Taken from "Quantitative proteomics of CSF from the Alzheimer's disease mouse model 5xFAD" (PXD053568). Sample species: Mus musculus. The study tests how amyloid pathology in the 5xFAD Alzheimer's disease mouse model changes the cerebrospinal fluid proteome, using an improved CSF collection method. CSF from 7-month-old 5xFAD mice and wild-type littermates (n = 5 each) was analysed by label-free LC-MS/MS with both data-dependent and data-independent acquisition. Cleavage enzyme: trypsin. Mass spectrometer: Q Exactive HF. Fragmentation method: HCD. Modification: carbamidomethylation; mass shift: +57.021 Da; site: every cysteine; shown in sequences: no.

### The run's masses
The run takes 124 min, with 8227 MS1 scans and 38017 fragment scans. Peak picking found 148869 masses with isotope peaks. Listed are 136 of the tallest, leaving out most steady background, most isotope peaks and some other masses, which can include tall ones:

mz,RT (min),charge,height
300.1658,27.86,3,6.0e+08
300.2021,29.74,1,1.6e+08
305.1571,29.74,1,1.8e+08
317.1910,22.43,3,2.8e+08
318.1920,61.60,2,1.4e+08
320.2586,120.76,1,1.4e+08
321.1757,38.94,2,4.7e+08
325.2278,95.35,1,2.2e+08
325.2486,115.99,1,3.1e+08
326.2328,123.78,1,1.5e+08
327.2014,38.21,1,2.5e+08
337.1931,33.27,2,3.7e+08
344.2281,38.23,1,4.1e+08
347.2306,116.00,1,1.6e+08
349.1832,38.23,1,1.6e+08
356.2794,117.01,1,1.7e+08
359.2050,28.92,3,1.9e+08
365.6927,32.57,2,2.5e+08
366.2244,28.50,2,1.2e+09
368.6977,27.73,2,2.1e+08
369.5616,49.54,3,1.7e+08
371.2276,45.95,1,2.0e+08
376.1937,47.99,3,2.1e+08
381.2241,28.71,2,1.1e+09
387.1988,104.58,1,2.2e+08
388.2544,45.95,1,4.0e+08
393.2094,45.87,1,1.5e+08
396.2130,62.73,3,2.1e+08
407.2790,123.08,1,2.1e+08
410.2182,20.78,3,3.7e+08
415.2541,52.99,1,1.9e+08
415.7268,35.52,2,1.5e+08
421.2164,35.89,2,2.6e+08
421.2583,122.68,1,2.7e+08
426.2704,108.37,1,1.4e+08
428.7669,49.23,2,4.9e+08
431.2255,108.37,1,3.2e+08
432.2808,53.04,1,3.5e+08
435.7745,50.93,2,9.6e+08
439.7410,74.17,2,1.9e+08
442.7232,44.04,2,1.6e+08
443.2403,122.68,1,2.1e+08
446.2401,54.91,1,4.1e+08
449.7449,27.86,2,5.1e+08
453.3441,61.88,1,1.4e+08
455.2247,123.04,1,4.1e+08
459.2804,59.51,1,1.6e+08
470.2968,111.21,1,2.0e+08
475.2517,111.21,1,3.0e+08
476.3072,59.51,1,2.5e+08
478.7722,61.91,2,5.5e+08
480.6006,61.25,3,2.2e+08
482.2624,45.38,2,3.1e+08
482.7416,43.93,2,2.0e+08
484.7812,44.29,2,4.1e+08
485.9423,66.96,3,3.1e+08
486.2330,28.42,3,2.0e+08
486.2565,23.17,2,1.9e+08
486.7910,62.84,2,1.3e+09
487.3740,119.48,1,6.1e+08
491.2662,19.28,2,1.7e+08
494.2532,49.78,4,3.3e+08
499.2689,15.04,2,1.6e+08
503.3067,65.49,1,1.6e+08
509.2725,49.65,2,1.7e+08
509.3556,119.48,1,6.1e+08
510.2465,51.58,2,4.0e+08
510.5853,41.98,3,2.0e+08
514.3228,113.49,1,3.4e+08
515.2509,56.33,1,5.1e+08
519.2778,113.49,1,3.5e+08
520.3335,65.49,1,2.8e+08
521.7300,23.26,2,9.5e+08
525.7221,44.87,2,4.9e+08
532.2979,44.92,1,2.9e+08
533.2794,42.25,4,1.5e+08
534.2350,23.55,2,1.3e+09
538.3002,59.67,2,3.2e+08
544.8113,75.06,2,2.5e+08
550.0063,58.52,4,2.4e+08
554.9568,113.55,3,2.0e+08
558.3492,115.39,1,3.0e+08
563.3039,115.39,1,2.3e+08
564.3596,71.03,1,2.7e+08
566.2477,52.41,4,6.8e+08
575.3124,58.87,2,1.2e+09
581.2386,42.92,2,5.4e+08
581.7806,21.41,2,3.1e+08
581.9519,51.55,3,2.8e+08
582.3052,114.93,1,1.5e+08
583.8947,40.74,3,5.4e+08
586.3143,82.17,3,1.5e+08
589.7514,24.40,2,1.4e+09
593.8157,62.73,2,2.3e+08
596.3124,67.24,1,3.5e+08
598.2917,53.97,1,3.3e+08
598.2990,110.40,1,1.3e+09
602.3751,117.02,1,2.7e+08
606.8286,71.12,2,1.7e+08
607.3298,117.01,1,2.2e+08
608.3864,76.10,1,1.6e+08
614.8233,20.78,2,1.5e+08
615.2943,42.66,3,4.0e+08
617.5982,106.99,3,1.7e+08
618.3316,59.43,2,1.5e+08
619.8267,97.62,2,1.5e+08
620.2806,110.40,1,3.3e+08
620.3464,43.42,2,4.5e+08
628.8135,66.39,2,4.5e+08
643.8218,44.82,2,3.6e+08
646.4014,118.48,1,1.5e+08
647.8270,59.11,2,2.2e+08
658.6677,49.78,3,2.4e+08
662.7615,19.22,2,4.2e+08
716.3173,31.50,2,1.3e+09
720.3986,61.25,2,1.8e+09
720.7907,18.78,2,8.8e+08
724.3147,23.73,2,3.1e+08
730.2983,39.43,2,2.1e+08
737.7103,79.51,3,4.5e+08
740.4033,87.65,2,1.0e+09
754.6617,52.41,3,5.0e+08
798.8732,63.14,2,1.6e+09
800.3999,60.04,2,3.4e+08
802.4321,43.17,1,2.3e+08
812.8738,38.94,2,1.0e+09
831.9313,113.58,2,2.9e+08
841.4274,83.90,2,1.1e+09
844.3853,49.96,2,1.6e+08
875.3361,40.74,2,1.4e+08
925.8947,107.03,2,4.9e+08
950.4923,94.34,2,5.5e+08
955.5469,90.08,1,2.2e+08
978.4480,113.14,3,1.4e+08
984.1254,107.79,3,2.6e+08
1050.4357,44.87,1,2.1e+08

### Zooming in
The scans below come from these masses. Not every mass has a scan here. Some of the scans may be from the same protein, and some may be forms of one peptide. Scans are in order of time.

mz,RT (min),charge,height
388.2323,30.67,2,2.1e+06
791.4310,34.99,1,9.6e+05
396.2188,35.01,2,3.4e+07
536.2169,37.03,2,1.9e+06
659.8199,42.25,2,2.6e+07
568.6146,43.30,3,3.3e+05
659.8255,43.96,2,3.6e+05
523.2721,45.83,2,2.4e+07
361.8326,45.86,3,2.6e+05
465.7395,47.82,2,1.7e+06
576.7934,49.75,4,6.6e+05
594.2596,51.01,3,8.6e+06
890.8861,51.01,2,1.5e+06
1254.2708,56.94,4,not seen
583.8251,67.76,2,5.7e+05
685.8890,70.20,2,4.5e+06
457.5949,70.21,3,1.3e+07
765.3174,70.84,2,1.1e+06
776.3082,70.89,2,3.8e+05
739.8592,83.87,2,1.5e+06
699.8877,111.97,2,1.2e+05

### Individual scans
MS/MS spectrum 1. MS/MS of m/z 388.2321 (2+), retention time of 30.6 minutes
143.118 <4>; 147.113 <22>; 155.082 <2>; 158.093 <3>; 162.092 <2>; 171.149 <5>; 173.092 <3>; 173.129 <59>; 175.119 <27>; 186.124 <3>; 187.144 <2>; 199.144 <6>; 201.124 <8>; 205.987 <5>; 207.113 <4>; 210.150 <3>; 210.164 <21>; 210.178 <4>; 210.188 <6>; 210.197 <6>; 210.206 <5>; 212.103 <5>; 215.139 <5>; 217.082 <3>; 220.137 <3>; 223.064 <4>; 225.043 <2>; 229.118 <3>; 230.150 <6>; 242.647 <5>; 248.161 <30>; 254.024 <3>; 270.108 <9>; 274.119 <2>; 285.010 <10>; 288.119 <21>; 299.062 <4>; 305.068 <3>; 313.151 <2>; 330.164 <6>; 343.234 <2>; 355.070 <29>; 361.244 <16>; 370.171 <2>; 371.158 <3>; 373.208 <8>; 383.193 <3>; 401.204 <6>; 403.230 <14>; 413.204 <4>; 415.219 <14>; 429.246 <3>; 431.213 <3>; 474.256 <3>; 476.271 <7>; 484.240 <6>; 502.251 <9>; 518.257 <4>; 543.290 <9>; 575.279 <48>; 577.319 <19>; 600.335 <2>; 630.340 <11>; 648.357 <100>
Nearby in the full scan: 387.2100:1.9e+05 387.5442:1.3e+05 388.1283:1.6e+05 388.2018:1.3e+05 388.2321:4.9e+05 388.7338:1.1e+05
Fragment assignments: 147.11: y1 | 171.15: a2 | 199.14: b2 | 230.15: y2-H2O | 248.16: y2 | 343.23: y3-H2O | 361.24: y3 | 415.22: b4 | 577.32: y5
ID: VVESLTK
Estimated confidence: 25%
Alternative assignments: none in contention

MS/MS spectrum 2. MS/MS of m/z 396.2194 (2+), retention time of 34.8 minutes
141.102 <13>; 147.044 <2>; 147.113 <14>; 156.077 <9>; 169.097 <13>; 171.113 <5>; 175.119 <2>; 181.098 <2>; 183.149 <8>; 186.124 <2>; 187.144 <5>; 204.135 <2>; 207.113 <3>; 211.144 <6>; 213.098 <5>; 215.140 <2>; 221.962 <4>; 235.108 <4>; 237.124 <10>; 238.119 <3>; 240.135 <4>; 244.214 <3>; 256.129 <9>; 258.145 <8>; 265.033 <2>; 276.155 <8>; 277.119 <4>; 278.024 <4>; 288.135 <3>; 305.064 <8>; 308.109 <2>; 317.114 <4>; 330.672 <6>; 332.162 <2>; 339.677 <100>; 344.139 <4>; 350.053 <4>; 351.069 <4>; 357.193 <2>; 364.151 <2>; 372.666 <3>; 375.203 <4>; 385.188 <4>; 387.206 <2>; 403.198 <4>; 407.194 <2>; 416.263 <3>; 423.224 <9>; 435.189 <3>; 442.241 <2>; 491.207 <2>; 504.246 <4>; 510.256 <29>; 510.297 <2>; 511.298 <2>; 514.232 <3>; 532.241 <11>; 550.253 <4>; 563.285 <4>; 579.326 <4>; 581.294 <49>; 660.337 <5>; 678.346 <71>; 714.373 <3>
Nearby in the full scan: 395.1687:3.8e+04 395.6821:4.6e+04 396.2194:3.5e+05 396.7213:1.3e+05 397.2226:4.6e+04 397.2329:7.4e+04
Fragment assignments: 141.10: int(PA-CO) | 147.11: y1 | 169.10: int(PA) | 183.15: a2 | 207.11: int(SF-CO) | 211.14: b2 | 235.11: int(SF) | 238.12: int(PAS-H2O) | 256.13: int(PAS) | 258.15: y2-H2O | 276.16: y2 | 277.12: int(FE) | 330.67: y6-H2O²⁺ | 339.68: y6²⁺ | 364.15: int(SFE) | 403.20: int(PASF) | 423.22: y3 | 435.19: int(ASFE) | 510.26: y4 | 532.24: int(PASFE) | 563.29: y5-H2O | 581.29: y5 | 660.34: y6-H2O | 678.35: y6
ID: IPASFEK
Estimated confidence: 99%
Alternative assignments: none in contention

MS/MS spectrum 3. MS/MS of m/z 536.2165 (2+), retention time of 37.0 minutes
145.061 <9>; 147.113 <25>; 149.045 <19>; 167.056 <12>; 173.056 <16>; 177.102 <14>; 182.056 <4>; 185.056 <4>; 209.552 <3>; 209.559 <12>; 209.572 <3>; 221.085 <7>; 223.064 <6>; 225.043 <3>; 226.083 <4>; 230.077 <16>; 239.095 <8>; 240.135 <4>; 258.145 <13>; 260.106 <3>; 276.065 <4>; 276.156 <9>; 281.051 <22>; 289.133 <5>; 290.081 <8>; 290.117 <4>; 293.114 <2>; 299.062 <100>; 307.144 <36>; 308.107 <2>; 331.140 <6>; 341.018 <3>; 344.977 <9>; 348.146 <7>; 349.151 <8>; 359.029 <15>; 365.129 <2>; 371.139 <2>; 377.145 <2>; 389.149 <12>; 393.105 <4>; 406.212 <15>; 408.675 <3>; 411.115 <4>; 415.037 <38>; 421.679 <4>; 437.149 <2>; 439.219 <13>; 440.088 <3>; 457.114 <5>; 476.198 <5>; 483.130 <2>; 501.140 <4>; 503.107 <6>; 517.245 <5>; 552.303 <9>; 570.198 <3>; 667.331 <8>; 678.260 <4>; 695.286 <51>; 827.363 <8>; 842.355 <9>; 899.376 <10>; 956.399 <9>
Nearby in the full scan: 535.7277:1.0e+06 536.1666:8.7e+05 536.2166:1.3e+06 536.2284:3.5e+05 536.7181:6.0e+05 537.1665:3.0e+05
Fragment assignments: 145.06: a2 | 147.11: y1 | 173.06: b2 | 230.08: b3 | 289.13: y2-H2O | 290.12: y2-NH3 | 307.14: y2 | 348.15: y5²⁺ | 349.15: a4 | 365.13: int(GFC) | 371.14: int(CEV-H2O) | 377.15: b4 | 389.15: int(CEV) | 406.21: y3 | 421.68: y6²⁺ | 437.15: int(FCE) | 517.25: y4-H2O | 678.26: y5-NH3 | 695.29: y5 | 842.36: y6 | 899.38: y7 | 956.40: y8
ID: N[Deamidated]GGFCEVCK
Estimated confidence: 99%
Alternative assignments: none in contention

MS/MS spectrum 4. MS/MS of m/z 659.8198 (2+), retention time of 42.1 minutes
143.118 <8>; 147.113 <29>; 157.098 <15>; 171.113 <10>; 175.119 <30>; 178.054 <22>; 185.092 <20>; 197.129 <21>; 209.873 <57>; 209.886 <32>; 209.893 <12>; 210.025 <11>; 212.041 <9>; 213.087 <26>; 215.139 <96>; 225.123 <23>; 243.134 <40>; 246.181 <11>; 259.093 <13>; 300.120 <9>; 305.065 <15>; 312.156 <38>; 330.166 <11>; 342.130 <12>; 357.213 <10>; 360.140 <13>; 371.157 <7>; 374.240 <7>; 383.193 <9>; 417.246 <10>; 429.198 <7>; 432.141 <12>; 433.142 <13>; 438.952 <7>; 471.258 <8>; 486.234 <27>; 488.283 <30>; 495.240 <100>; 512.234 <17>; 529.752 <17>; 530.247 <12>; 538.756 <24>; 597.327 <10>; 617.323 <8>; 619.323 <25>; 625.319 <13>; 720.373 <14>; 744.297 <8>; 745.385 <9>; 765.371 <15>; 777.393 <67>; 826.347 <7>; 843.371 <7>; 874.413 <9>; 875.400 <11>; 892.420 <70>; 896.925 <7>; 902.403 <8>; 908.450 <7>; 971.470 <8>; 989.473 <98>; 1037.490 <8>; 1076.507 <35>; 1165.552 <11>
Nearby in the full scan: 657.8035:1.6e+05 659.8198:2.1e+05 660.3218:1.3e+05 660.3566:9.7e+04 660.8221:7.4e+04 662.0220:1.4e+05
Fragment assignments: 147.11: y1 | 157.10: int(SP-CO) | 185.09: int(SP) | 213.09: int(PD) | 215.14: a2 | 225.12: b2-H2O | 243.13: b2 | 246.18: y2 | 300.12: int(SPD) | 312.16: b3-H2O | 330.17: b3 | 357.21: y3-NH3 | 371.16: int(PDGT) | 374.24: y3 | 471.26: y4-NH3 | 486.23: y9-H2O²⁺ | 488.28: y4 | 495.24: y9²⁺ | 529.75: y10-H2O²⁺ | 530.25: y10-NH3²⁺ | 538.76: y10²⁺ | 619.32: y5 | 720.37: y6 | 777.39: y7 | 874.41: y8-H2O | 875.40: y8-NH3 | 892.42: y8 | 971.47: y9-H2O | 989.47: y9 | 1076.51: y10
ID: ELSPDGTMNQVK
Estimated confidence: 99%
Alternative assignments: none in contention

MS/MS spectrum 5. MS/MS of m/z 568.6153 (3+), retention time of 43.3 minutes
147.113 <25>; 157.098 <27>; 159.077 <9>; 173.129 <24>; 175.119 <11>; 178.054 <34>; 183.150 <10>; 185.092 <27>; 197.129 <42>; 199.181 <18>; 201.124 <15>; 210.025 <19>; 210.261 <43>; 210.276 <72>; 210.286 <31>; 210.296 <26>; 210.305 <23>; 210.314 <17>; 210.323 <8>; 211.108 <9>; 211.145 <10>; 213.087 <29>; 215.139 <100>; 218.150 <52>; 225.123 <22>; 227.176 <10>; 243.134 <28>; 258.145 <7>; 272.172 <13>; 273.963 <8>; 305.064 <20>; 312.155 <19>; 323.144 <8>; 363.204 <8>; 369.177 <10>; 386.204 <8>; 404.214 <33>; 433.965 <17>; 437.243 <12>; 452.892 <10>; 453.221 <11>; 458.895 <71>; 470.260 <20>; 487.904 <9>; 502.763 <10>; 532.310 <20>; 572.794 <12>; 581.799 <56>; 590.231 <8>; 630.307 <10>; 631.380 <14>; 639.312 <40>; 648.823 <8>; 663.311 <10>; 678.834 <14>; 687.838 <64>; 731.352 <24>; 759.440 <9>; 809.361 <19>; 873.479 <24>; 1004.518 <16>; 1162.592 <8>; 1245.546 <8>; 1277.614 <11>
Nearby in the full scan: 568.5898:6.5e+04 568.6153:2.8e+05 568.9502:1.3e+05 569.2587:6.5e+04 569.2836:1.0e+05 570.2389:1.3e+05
Relative to scan 4, the neutral mass is about 385.20 Da heavier. Recurring here: scan 4's b2 and y1. Shifted by that mass: scan 4's y2 to 631.38 (y6 here), y3 to 759.44 (y7 here), y4 to 873.48 (y8 here), y5 to 1004.52 (y9 here), y7 to 1162.59 (y11 here).
Fragment assignments: 147.11: y1 | 157.10: int(SP-CO) | 159.08: int(GT) | 185.09: int(SP) | 201.12: y2-NH3 | 213.09: int(PD) | 215.14: a2 | 218.15: y2 | 225.12: b2-H2O | 243.13: b2 | 258.15: y5-NH3²⁺ | 312.16: b3-H2O | 386.20: y4-H2O | 404.21: y4 | 437.24: y8²⁺ | 458.90: y13³⁺ | 487.90: y14³⁺ | 502.76: y9²⁺ | 532.31: y5 | 572.79: y11-H2O²⁺ | 581.80: y11²⁺ | 630.31: y12-H2O²⁺ | 631.38: y6 | 639.31: y12²⁺ | 678.83: y13-H2O²⁺ | 687.84: y13²⁺ | 731.35: y14²⁺ | 759.44: y7 | 873.48: y8 | 1004.52: y9 | 1162.59: y11 | 1277.61: y12
ID: ELSPDGTMNQVKGEAK
Estimated confidence: 99%
Alternative assignments: none in contention

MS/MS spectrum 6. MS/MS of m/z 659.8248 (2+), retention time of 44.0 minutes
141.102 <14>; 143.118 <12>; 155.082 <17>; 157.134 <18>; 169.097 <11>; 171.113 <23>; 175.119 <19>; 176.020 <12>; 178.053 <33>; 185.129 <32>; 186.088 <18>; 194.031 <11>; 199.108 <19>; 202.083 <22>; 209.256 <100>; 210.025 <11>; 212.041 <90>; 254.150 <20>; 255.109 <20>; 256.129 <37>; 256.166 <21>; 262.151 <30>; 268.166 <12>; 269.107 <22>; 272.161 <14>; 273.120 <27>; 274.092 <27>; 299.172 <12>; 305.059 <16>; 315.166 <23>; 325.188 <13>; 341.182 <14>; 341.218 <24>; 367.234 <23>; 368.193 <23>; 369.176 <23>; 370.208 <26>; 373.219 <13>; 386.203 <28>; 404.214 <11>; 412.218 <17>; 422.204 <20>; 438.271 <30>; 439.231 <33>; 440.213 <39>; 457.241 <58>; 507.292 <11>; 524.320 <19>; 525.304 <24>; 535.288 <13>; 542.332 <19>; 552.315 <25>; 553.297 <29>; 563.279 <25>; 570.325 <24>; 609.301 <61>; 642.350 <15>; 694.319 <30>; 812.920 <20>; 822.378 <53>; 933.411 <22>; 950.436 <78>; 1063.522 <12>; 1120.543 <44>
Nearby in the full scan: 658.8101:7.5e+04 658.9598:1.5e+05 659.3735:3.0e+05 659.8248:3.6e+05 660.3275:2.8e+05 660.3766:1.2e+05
Fragment assignments: 171.11: a2 | 175.12: y1 | 199.11: b2 | 256.13: b3 | 262.15: y2 | 268.17: int(PGI) | 299.17: int(GIQ) | 370.21: int(IQQ) | 563.28: y5 | 609.30: y11²⁺ | 694.32: y6 | 822.38: y7 | 933.41: y8-NH3 | 950.44: y8 | 1063.52: y9 | 1120.54: y10
ID: TPGIQQMTAESR
Estimated confidence: 99%
Alternative assignments: none in contention

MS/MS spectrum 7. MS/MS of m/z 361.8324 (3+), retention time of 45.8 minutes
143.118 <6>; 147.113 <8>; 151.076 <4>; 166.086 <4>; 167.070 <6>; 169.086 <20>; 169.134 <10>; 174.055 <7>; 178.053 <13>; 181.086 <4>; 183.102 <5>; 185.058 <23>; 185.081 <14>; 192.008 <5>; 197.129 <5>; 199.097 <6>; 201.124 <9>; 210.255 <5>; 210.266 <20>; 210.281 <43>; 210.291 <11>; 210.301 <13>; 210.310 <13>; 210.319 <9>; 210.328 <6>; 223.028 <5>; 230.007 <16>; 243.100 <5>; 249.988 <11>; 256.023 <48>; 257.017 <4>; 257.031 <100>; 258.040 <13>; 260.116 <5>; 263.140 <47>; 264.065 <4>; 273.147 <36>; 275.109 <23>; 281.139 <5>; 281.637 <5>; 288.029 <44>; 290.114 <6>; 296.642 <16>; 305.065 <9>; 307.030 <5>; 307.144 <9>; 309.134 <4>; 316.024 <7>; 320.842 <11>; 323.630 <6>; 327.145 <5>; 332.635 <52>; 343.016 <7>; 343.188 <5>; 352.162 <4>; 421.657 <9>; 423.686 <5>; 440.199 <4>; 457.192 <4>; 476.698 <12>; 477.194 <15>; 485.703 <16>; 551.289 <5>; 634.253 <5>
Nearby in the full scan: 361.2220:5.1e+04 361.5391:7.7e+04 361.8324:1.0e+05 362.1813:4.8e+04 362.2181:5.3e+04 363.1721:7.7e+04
Fragment assignments: 143.12: a2 | 147.11: y1 | 290.11: y2-NH3 | 307.14: y2 | 457.19: y8²⁺ | 476.70: y9-H2O²⁺ | 477.19: y9-NH3²⁺ | 485.70: y9²⁺
ID: LGPGVSDICK with a calcium ion in place of two protons (+37.947 Da) (unlocalised)
Estimated confidence: 40%
Alternative assignments: none in contention

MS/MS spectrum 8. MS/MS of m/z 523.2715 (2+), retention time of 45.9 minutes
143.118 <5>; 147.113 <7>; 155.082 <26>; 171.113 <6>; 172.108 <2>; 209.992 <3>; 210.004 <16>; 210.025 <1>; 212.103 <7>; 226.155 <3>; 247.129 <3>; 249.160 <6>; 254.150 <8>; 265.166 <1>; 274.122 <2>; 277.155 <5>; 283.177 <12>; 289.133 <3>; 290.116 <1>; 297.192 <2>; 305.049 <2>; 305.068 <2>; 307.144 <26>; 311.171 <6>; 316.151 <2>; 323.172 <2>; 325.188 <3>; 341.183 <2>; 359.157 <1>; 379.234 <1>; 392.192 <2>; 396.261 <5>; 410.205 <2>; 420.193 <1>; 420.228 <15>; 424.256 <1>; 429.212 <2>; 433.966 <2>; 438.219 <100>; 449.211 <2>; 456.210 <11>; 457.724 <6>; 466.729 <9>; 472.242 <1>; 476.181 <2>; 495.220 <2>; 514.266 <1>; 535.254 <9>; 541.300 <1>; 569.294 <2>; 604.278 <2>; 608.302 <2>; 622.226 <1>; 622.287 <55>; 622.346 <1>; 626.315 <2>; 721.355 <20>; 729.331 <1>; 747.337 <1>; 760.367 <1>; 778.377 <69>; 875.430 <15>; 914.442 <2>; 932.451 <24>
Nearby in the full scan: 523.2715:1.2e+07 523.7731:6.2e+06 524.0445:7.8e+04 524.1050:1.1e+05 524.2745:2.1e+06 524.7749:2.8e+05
Fragment assignments: 143.12: a2 | 147.11: y1 | 155.08: int(GP) | 171.11: b2 | 212.10: int(GPG) | 254.15: int(PGV) | 274.12: int(IC) | 289.13: y2-H2O | 290.12: y2-NH3 | 297.19: a4 | 307.14: y2 | 311.17: int(GPGV) | 316.15: int(SDI) | 325.19: b4 | 341.18: int(PGVS) | 359.16: int(GVSD) | 396.26: a5 | 420.23: y3 | 424.26: b5 | 429.21: y8-H2O²⁺ | 438.22: y8²⁺ | 456.21: int(PGVSD) | 457.72: y9-H2O²⁺ | 466.73: y9²⁺ | 476.18: int(SDIC) | 514.27: p-H2O²⁺ | 535.25: y4 | 569.29: int(PGVSDI) | 604.28: y5-H2O | 608.30: b7-H2O | 622.29: y5 | 626.32: b7 | 721.36: y6 | 760.37: y7-H2O | 778.38: y7 | 875.43: y8 | 914.44: y9-H2O | 932.45: y9
ID: LGPGVSDICK
Estimated confidence: 99%
Alternative assignments: none in contention

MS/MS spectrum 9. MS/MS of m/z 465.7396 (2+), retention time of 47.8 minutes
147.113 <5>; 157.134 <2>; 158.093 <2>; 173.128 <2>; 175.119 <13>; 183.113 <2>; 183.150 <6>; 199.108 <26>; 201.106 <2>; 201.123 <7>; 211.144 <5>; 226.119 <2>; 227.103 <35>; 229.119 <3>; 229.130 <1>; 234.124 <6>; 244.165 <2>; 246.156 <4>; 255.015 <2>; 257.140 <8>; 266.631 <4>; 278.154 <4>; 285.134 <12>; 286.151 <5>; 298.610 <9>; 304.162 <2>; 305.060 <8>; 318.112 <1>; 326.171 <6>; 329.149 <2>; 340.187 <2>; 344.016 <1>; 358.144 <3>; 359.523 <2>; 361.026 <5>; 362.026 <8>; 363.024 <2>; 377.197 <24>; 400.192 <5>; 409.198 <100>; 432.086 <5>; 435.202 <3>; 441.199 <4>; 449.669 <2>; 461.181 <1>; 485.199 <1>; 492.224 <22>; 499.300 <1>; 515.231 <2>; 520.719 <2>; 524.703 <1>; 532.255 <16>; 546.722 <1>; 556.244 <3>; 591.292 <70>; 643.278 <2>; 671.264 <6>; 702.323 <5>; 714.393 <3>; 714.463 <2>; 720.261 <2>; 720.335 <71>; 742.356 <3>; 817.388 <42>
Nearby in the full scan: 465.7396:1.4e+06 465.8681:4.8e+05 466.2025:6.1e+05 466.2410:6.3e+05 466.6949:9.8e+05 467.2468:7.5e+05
Fragment assignments: 158.09: y1-NH3 | 175.12: y1 | 183.15: a2 | 199.11: int(PE-CO) | 201.12: int(EV-CO) | 211.14: b2 | 227.10: int(PE) | 229.12: int(EV) | 229.13: y2-NH3 | 246.16: y2 | 318.11: int(DMA) | 326.17: int(PEV) | 340.19: b3 | 377.20: y3 | 400.19: y7-H2O²⁺ | 409.20: y7²⁺ | 441.20: int(PEVD) | 492.22: y4 | 591.29: y5 | 643.28: int(PEVDMA) | 702.32: y6-H2O | 720.34: y6 | 817.39: y7
ID: IPEVDMAR
Estimated confidence: 99%
Alternative assignments: none in contention

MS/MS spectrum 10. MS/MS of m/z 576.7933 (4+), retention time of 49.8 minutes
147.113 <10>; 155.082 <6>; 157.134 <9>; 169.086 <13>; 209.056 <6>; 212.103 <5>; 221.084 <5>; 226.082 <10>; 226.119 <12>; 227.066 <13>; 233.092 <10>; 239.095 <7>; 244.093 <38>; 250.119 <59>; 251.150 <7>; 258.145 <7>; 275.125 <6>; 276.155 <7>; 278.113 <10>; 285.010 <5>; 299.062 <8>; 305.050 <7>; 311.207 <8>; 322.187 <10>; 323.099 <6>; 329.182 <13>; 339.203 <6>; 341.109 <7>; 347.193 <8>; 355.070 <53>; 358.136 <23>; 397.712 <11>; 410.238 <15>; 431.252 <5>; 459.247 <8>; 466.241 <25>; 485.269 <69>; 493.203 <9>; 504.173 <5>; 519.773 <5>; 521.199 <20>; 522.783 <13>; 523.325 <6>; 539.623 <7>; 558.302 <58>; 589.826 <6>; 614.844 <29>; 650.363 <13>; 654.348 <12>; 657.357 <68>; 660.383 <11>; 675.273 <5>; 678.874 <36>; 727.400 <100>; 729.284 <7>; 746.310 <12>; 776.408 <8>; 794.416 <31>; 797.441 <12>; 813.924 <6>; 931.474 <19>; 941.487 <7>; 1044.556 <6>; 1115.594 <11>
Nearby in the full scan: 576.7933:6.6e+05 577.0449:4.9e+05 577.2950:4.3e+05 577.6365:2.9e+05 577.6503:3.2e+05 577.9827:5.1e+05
Fragment assignments: no ion series assigned
ID: none found

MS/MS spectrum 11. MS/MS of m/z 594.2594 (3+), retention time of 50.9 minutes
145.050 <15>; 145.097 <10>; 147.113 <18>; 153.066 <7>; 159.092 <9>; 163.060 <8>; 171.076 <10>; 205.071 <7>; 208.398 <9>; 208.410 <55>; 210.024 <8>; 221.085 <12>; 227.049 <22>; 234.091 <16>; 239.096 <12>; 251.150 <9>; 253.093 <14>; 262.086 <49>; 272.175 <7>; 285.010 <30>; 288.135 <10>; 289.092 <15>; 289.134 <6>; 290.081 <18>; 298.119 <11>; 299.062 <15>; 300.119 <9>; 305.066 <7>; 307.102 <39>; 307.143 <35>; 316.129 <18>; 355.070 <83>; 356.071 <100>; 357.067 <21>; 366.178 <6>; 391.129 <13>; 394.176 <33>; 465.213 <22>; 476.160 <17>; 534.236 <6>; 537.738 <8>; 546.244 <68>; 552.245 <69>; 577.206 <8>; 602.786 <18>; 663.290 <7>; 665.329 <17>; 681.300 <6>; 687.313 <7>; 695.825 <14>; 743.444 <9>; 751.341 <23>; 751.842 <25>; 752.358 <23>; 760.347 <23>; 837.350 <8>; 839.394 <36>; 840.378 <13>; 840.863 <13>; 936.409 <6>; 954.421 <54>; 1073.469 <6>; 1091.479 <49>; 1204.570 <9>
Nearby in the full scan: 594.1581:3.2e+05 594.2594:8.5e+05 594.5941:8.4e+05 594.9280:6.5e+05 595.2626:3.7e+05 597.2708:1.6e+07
Fragment assignments: 147.11: y1 | 159.09: W immonium | 234.09: a2 | 251.15: int(IH) | 253.09: int(HD) | 262.09: b2 | 288.14: int(EW-CO) | 289.13: y2-H2O | 290.08: int(CE) | 298.12: int(EW-H2O) | 307.14: y2 | 316.13: int(EW) | 366.18: int(IHD) | 391.13: b3 | 394.18: y3 | 465.21: y4 | 476.16: int(CEW) | 534.24: y5-H2O | 546.24: y10²⁺ | 552.25: y5 | 577.21: b4 | 602.79: y11²⁺ | 665.33: y6 | 687.31: y12-NH3²⁺ | 695.83: y12²⁺ | 751.34: y13-H2O²⁺ | 751.84: y13-H2O²⁺+i | 752.36: y7 | 760.35: y13²⁺ | 839.39: y8 | 936.41: y9-H2O | 954.42: y9 | 1073.47: y10-H2O | 1091.48: y10 | 1204.57: y11
ID: TCEWIHDSSLSASCK
Estimated confidence: 99%
Alternative assignments: none in contention

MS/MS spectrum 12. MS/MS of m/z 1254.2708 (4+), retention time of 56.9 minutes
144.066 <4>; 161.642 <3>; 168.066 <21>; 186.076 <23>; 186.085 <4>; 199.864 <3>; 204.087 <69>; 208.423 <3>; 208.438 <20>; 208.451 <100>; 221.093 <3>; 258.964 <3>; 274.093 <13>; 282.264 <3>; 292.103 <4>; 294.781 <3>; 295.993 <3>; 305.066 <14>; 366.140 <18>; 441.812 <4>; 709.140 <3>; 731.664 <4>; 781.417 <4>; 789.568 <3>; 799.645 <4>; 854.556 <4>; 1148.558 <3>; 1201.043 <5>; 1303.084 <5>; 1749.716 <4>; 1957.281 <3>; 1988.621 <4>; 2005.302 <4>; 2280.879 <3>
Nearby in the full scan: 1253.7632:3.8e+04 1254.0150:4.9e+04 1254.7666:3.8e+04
Fragment assignments: no ion series assigned
ID: unidentified

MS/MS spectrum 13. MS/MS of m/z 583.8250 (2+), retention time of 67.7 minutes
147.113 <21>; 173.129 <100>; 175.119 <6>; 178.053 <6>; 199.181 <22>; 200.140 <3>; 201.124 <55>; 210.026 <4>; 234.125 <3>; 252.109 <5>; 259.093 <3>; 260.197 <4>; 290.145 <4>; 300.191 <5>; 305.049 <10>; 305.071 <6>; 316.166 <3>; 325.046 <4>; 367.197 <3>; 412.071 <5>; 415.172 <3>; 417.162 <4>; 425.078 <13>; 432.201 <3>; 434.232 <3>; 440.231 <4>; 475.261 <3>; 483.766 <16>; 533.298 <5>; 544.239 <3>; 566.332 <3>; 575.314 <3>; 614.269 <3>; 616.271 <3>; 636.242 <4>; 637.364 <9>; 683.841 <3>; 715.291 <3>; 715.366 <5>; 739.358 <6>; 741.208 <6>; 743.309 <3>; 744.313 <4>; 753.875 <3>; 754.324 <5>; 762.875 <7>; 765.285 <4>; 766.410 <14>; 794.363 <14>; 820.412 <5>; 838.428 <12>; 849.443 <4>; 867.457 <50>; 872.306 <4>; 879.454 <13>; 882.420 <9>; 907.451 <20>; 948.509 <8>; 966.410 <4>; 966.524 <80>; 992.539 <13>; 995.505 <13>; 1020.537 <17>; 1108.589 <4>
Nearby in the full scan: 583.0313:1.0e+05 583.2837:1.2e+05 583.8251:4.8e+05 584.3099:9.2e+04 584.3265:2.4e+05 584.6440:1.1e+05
Fragment assignments: no ion series assigned
ID: unknown

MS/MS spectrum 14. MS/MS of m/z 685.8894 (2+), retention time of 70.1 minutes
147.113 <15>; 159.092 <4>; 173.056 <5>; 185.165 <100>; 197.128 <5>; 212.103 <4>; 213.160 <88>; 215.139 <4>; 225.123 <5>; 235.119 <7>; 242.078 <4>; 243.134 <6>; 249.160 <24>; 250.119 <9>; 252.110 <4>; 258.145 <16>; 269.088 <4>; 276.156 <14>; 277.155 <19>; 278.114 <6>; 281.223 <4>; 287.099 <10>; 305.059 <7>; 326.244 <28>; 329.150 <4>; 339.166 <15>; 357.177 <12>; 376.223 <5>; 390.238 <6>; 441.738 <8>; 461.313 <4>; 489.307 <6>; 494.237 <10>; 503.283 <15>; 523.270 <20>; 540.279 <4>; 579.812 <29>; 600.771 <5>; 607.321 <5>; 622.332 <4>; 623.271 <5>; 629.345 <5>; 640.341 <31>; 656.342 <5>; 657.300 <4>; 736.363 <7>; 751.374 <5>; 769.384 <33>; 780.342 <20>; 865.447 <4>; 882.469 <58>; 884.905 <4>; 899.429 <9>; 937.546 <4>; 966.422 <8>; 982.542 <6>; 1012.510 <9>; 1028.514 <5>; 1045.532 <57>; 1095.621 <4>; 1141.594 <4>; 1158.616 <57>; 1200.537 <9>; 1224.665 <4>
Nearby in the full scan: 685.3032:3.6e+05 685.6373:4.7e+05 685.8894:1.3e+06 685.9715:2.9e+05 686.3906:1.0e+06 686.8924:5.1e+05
Fragment assignments: 147.11: y1 | 185.17: a2 | 213.16: b2 | 215.14: int(LE-CO) | 225.12: int(LE-H2O) | 243.13: int(LE) | 249.16: int(LY-CO) | 252.11: int(HN) | 258.15: y2-H2O | 276.16: y2 | 277.16: int(LY) | 326.24: b3 | 339.17: int(NLE-H2O) | 357.18: int(NLE) | 376.22: int(VLY) | 390.24: int(LYL) | 441.74: y7²⁺ | 461.31: a4 | 489.31: b4 | 494.24: int(LEHN) | 503.28: y4 | 523.27: y8²⁺ | 579.81: y9²⁺ | 622.33: y5-H2O | 629.35: y10²⁺ | 640.34: y5 | 751.37: y6-H2O | 769.38: y6 | 865.45: y7-NH3 | 882.47: y7 | 982.54: b8 | 1028.51: y8-NH3 | 1045.53: y8 | 1095.62: b9 | 1141.59: y9-NH3 | 1158.62: y9 | 1224.67: b10
ID: LVLYLEHNLEK
Estimated confidence: 99%
Alternative assignments: none in contention

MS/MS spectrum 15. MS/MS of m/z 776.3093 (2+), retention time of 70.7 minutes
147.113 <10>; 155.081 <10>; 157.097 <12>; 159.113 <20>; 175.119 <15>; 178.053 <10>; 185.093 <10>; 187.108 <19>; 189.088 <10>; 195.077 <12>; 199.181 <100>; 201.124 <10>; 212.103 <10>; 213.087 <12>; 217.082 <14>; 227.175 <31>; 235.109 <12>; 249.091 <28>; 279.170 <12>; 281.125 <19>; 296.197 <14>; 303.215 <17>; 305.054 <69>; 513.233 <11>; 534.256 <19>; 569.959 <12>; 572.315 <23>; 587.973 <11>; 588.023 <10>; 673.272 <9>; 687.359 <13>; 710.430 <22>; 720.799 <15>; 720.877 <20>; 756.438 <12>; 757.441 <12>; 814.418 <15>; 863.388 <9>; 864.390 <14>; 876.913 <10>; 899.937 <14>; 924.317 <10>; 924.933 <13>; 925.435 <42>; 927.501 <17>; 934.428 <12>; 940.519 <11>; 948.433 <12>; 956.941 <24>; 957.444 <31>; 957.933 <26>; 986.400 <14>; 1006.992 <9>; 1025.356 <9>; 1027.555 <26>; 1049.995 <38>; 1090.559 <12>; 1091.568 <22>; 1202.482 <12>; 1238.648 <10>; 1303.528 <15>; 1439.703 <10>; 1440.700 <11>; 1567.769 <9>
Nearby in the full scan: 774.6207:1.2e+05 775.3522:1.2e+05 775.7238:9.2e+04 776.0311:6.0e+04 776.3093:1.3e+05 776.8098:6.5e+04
Fragment assignments: 185.09: b2-CH4SO | 249.09: b2 | 279.17: y2 | 513.23: y4 | 673.27: y5 | 986.40: y8 | 1202.48: y10 | 1303.53: y11
ID: M[Oxidation]TTTDQANCPDFL plus a sodium ion in place of a proton (+21.982 Da), site not determined
Estimated confidence: 40%
Alternative assignments: none in contention

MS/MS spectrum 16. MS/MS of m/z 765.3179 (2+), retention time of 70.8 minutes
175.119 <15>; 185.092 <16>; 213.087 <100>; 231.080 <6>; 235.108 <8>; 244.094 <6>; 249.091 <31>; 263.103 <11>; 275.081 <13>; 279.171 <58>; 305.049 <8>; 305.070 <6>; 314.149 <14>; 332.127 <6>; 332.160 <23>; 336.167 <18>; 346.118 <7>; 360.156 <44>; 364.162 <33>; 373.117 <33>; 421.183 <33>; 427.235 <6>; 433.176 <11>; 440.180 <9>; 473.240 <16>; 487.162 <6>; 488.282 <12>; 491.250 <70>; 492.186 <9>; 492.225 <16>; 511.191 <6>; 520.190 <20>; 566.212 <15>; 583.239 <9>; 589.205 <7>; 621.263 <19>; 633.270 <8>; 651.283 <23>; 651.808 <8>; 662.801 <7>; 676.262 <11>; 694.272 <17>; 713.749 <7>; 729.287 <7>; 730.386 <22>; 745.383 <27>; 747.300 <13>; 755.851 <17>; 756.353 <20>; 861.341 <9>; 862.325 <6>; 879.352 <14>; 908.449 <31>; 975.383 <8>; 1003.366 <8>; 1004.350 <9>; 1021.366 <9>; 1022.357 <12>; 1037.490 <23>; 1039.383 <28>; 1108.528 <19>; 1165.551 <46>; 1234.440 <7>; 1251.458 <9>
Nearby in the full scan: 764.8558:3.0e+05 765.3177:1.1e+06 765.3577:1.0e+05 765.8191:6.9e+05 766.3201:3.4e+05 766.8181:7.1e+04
Fragment assignments: 185.09: b2-CH4SO | 231.08: b2-H2O | 249.09: b2 | 279.17: y2 | 332.13: b3-H2O | 346.12: int(ANC) | 360.16: int(PDF) | 373.12: int(CPD) | 433.18: b4-H2O | 473.24: y4-H2O | 487.16: int(NCPD) | 491.25: y4 | 520.19: int(CPDF) | 566.21: b5 | 633.27: y5-H2O | 651.28: y5 | 676.26: b6-H2O | 694.27: b6 | 747.30: b7-H2O | 861.34: b8-H2O | 862.33: b8-NH3 | 879.35: b8 | 975.38: b9-CH4SO | 1021.37: b9-H2O | 1022.36: b9-NH3 | 1039.38: b9 | 1234.44: b11-NH3 | 1251.46: b11
ID: M[Oxidation]TTTDQANCPDFL
Estimated confidence: 99%
Alternative assignments: none in contention

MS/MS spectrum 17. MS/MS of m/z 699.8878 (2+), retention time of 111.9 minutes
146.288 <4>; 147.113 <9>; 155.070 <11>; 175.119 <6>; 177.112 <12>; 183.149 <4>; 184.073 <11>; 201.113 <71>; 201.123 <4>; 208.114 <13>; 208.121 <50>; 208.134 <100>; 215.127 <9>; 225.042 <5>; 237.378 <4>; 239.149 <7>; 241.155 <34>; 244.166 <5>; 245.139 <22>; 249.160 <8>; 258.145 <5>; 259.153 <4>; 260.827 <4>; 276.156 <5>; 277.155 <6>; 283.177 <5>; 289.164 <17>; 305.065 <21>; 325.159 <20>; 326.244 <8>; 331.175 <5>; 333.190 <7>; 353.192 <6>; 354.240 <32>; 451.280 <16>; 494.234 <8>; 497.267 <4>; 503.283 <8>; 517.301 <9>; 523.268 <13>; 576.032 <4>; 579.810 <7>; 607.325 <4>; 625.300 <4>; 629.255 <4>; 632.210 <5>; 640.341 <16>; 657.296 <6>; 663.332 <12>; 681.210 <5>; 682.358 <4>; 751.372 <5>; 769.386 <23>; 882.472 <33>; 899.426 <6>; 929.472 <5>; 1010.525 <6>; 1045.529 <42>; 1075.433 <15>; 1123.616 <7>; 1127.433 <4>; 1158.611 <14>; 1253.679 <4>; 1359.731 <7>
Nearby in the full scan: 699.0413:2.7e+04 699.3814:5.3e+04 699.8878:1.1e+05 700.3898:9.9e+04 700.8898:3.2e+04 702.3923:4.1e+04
Against scan 14, the neutral mass is about 28.00 Da heavier. The peaks in common include that scan's y4, y5, y6, y7, y8, y8²⁺, y9 and y9²⁺. Shifted by that mass: that scan's b2 to 241.16, b3 to 354.24, b4 to 517.30, b8 to 1010.53, b9 to 1123.62.
Fragment assignments: 147.11: y1 | 241.16: b2 | 258.15: y2-H2O | 276.16: y2 | 326.24: a3 | 354.24: b3 | 494.23: int(LEHN) | 503.28: y4 | 517.30: b4 | 523.27: y8²⁺ | 579.81: y9²⁺ | 640.34: y5 | 751.37: y6-H2O | 769.39: y6 | 882.47: y7 | 1010.53: b8 | 1045.53: y8 | 1123.62: b9 | 1158.61: y9
ID: [Formyl]-LVLYLEHNLEK
Estimated confidence: 85%
Alternative assignments: none in contention

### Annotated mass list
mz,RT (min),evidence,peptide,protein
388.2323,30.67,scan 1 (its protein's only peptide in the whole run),VVESLTK (only a guess),"Nrk, if the peptide is right (rests on one peptide)"
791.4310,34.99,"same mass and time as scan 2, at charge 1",IPASFEK,Apod
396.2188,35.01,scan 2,IPASFEK,Apod
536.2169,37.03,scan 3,N[Deamidated]GGFCEVCK,Psap
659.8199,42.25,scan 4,ELSPDGTMNQVK,Apod
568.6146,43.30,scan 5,ELSPDGTMNQVKGEAK,Apod
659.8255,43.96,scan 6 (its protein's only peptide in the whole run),TPGIQQMTAESR,Cdh10 (rests on one peptide)
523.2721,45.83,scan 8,LGPGVSDICK,Psap
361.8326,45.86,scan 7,"LGPGVSDICK and a calcium ion in place of two protons (+37.947 Da), position not fixed by the fragments (only a guess)","Psap, if the peptide is right"
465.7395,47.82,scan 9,IPEVDMAR,Psap
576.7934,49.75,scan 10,unassigned,-
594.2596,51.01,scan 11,TCEWIHDSSLSASCK,Psap
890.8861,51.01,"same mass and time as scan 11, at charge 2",TCEWIHDSSLSASCK,Psap
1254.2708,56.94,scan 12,unassigned,-
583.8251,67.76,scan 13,unassigned,-
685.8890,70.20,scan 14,LVLYLEHNLEK,Psap
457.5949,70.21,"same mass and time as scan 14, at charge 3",LVLYLEHNLEK,Psap
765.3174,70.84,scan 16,M[Oxidation]TTTDQANCPDFL,Apod
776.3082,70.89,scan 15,M[Oxidation]TTTDQANCPDFL with a sodium ion in place of a proton (+21.982 Da); the site is not settled (only a guess),"Apod, if the peptide is right"
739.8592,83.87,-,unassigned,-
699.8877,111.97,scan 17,[Formyl]-LVLYLEHNLEK,Psap

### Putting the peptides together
- Scans 2, 4, 5 and 16: 4 peptides of Apolipoprotein D (Apod, P51910). These scans cover residues 52-58, 80-95 and 177-189 of its 189 residues. Scan 15 may belong here too.
- Scans 3, 8, 9, 11, 14 and 17: 5 peptides of Prosaposin (Psap, Q61207). These scans cover residues 93-107, 158-165, 232-241, 438-446 and 448-458 of its 557 residues. Scan 7 may belong here too.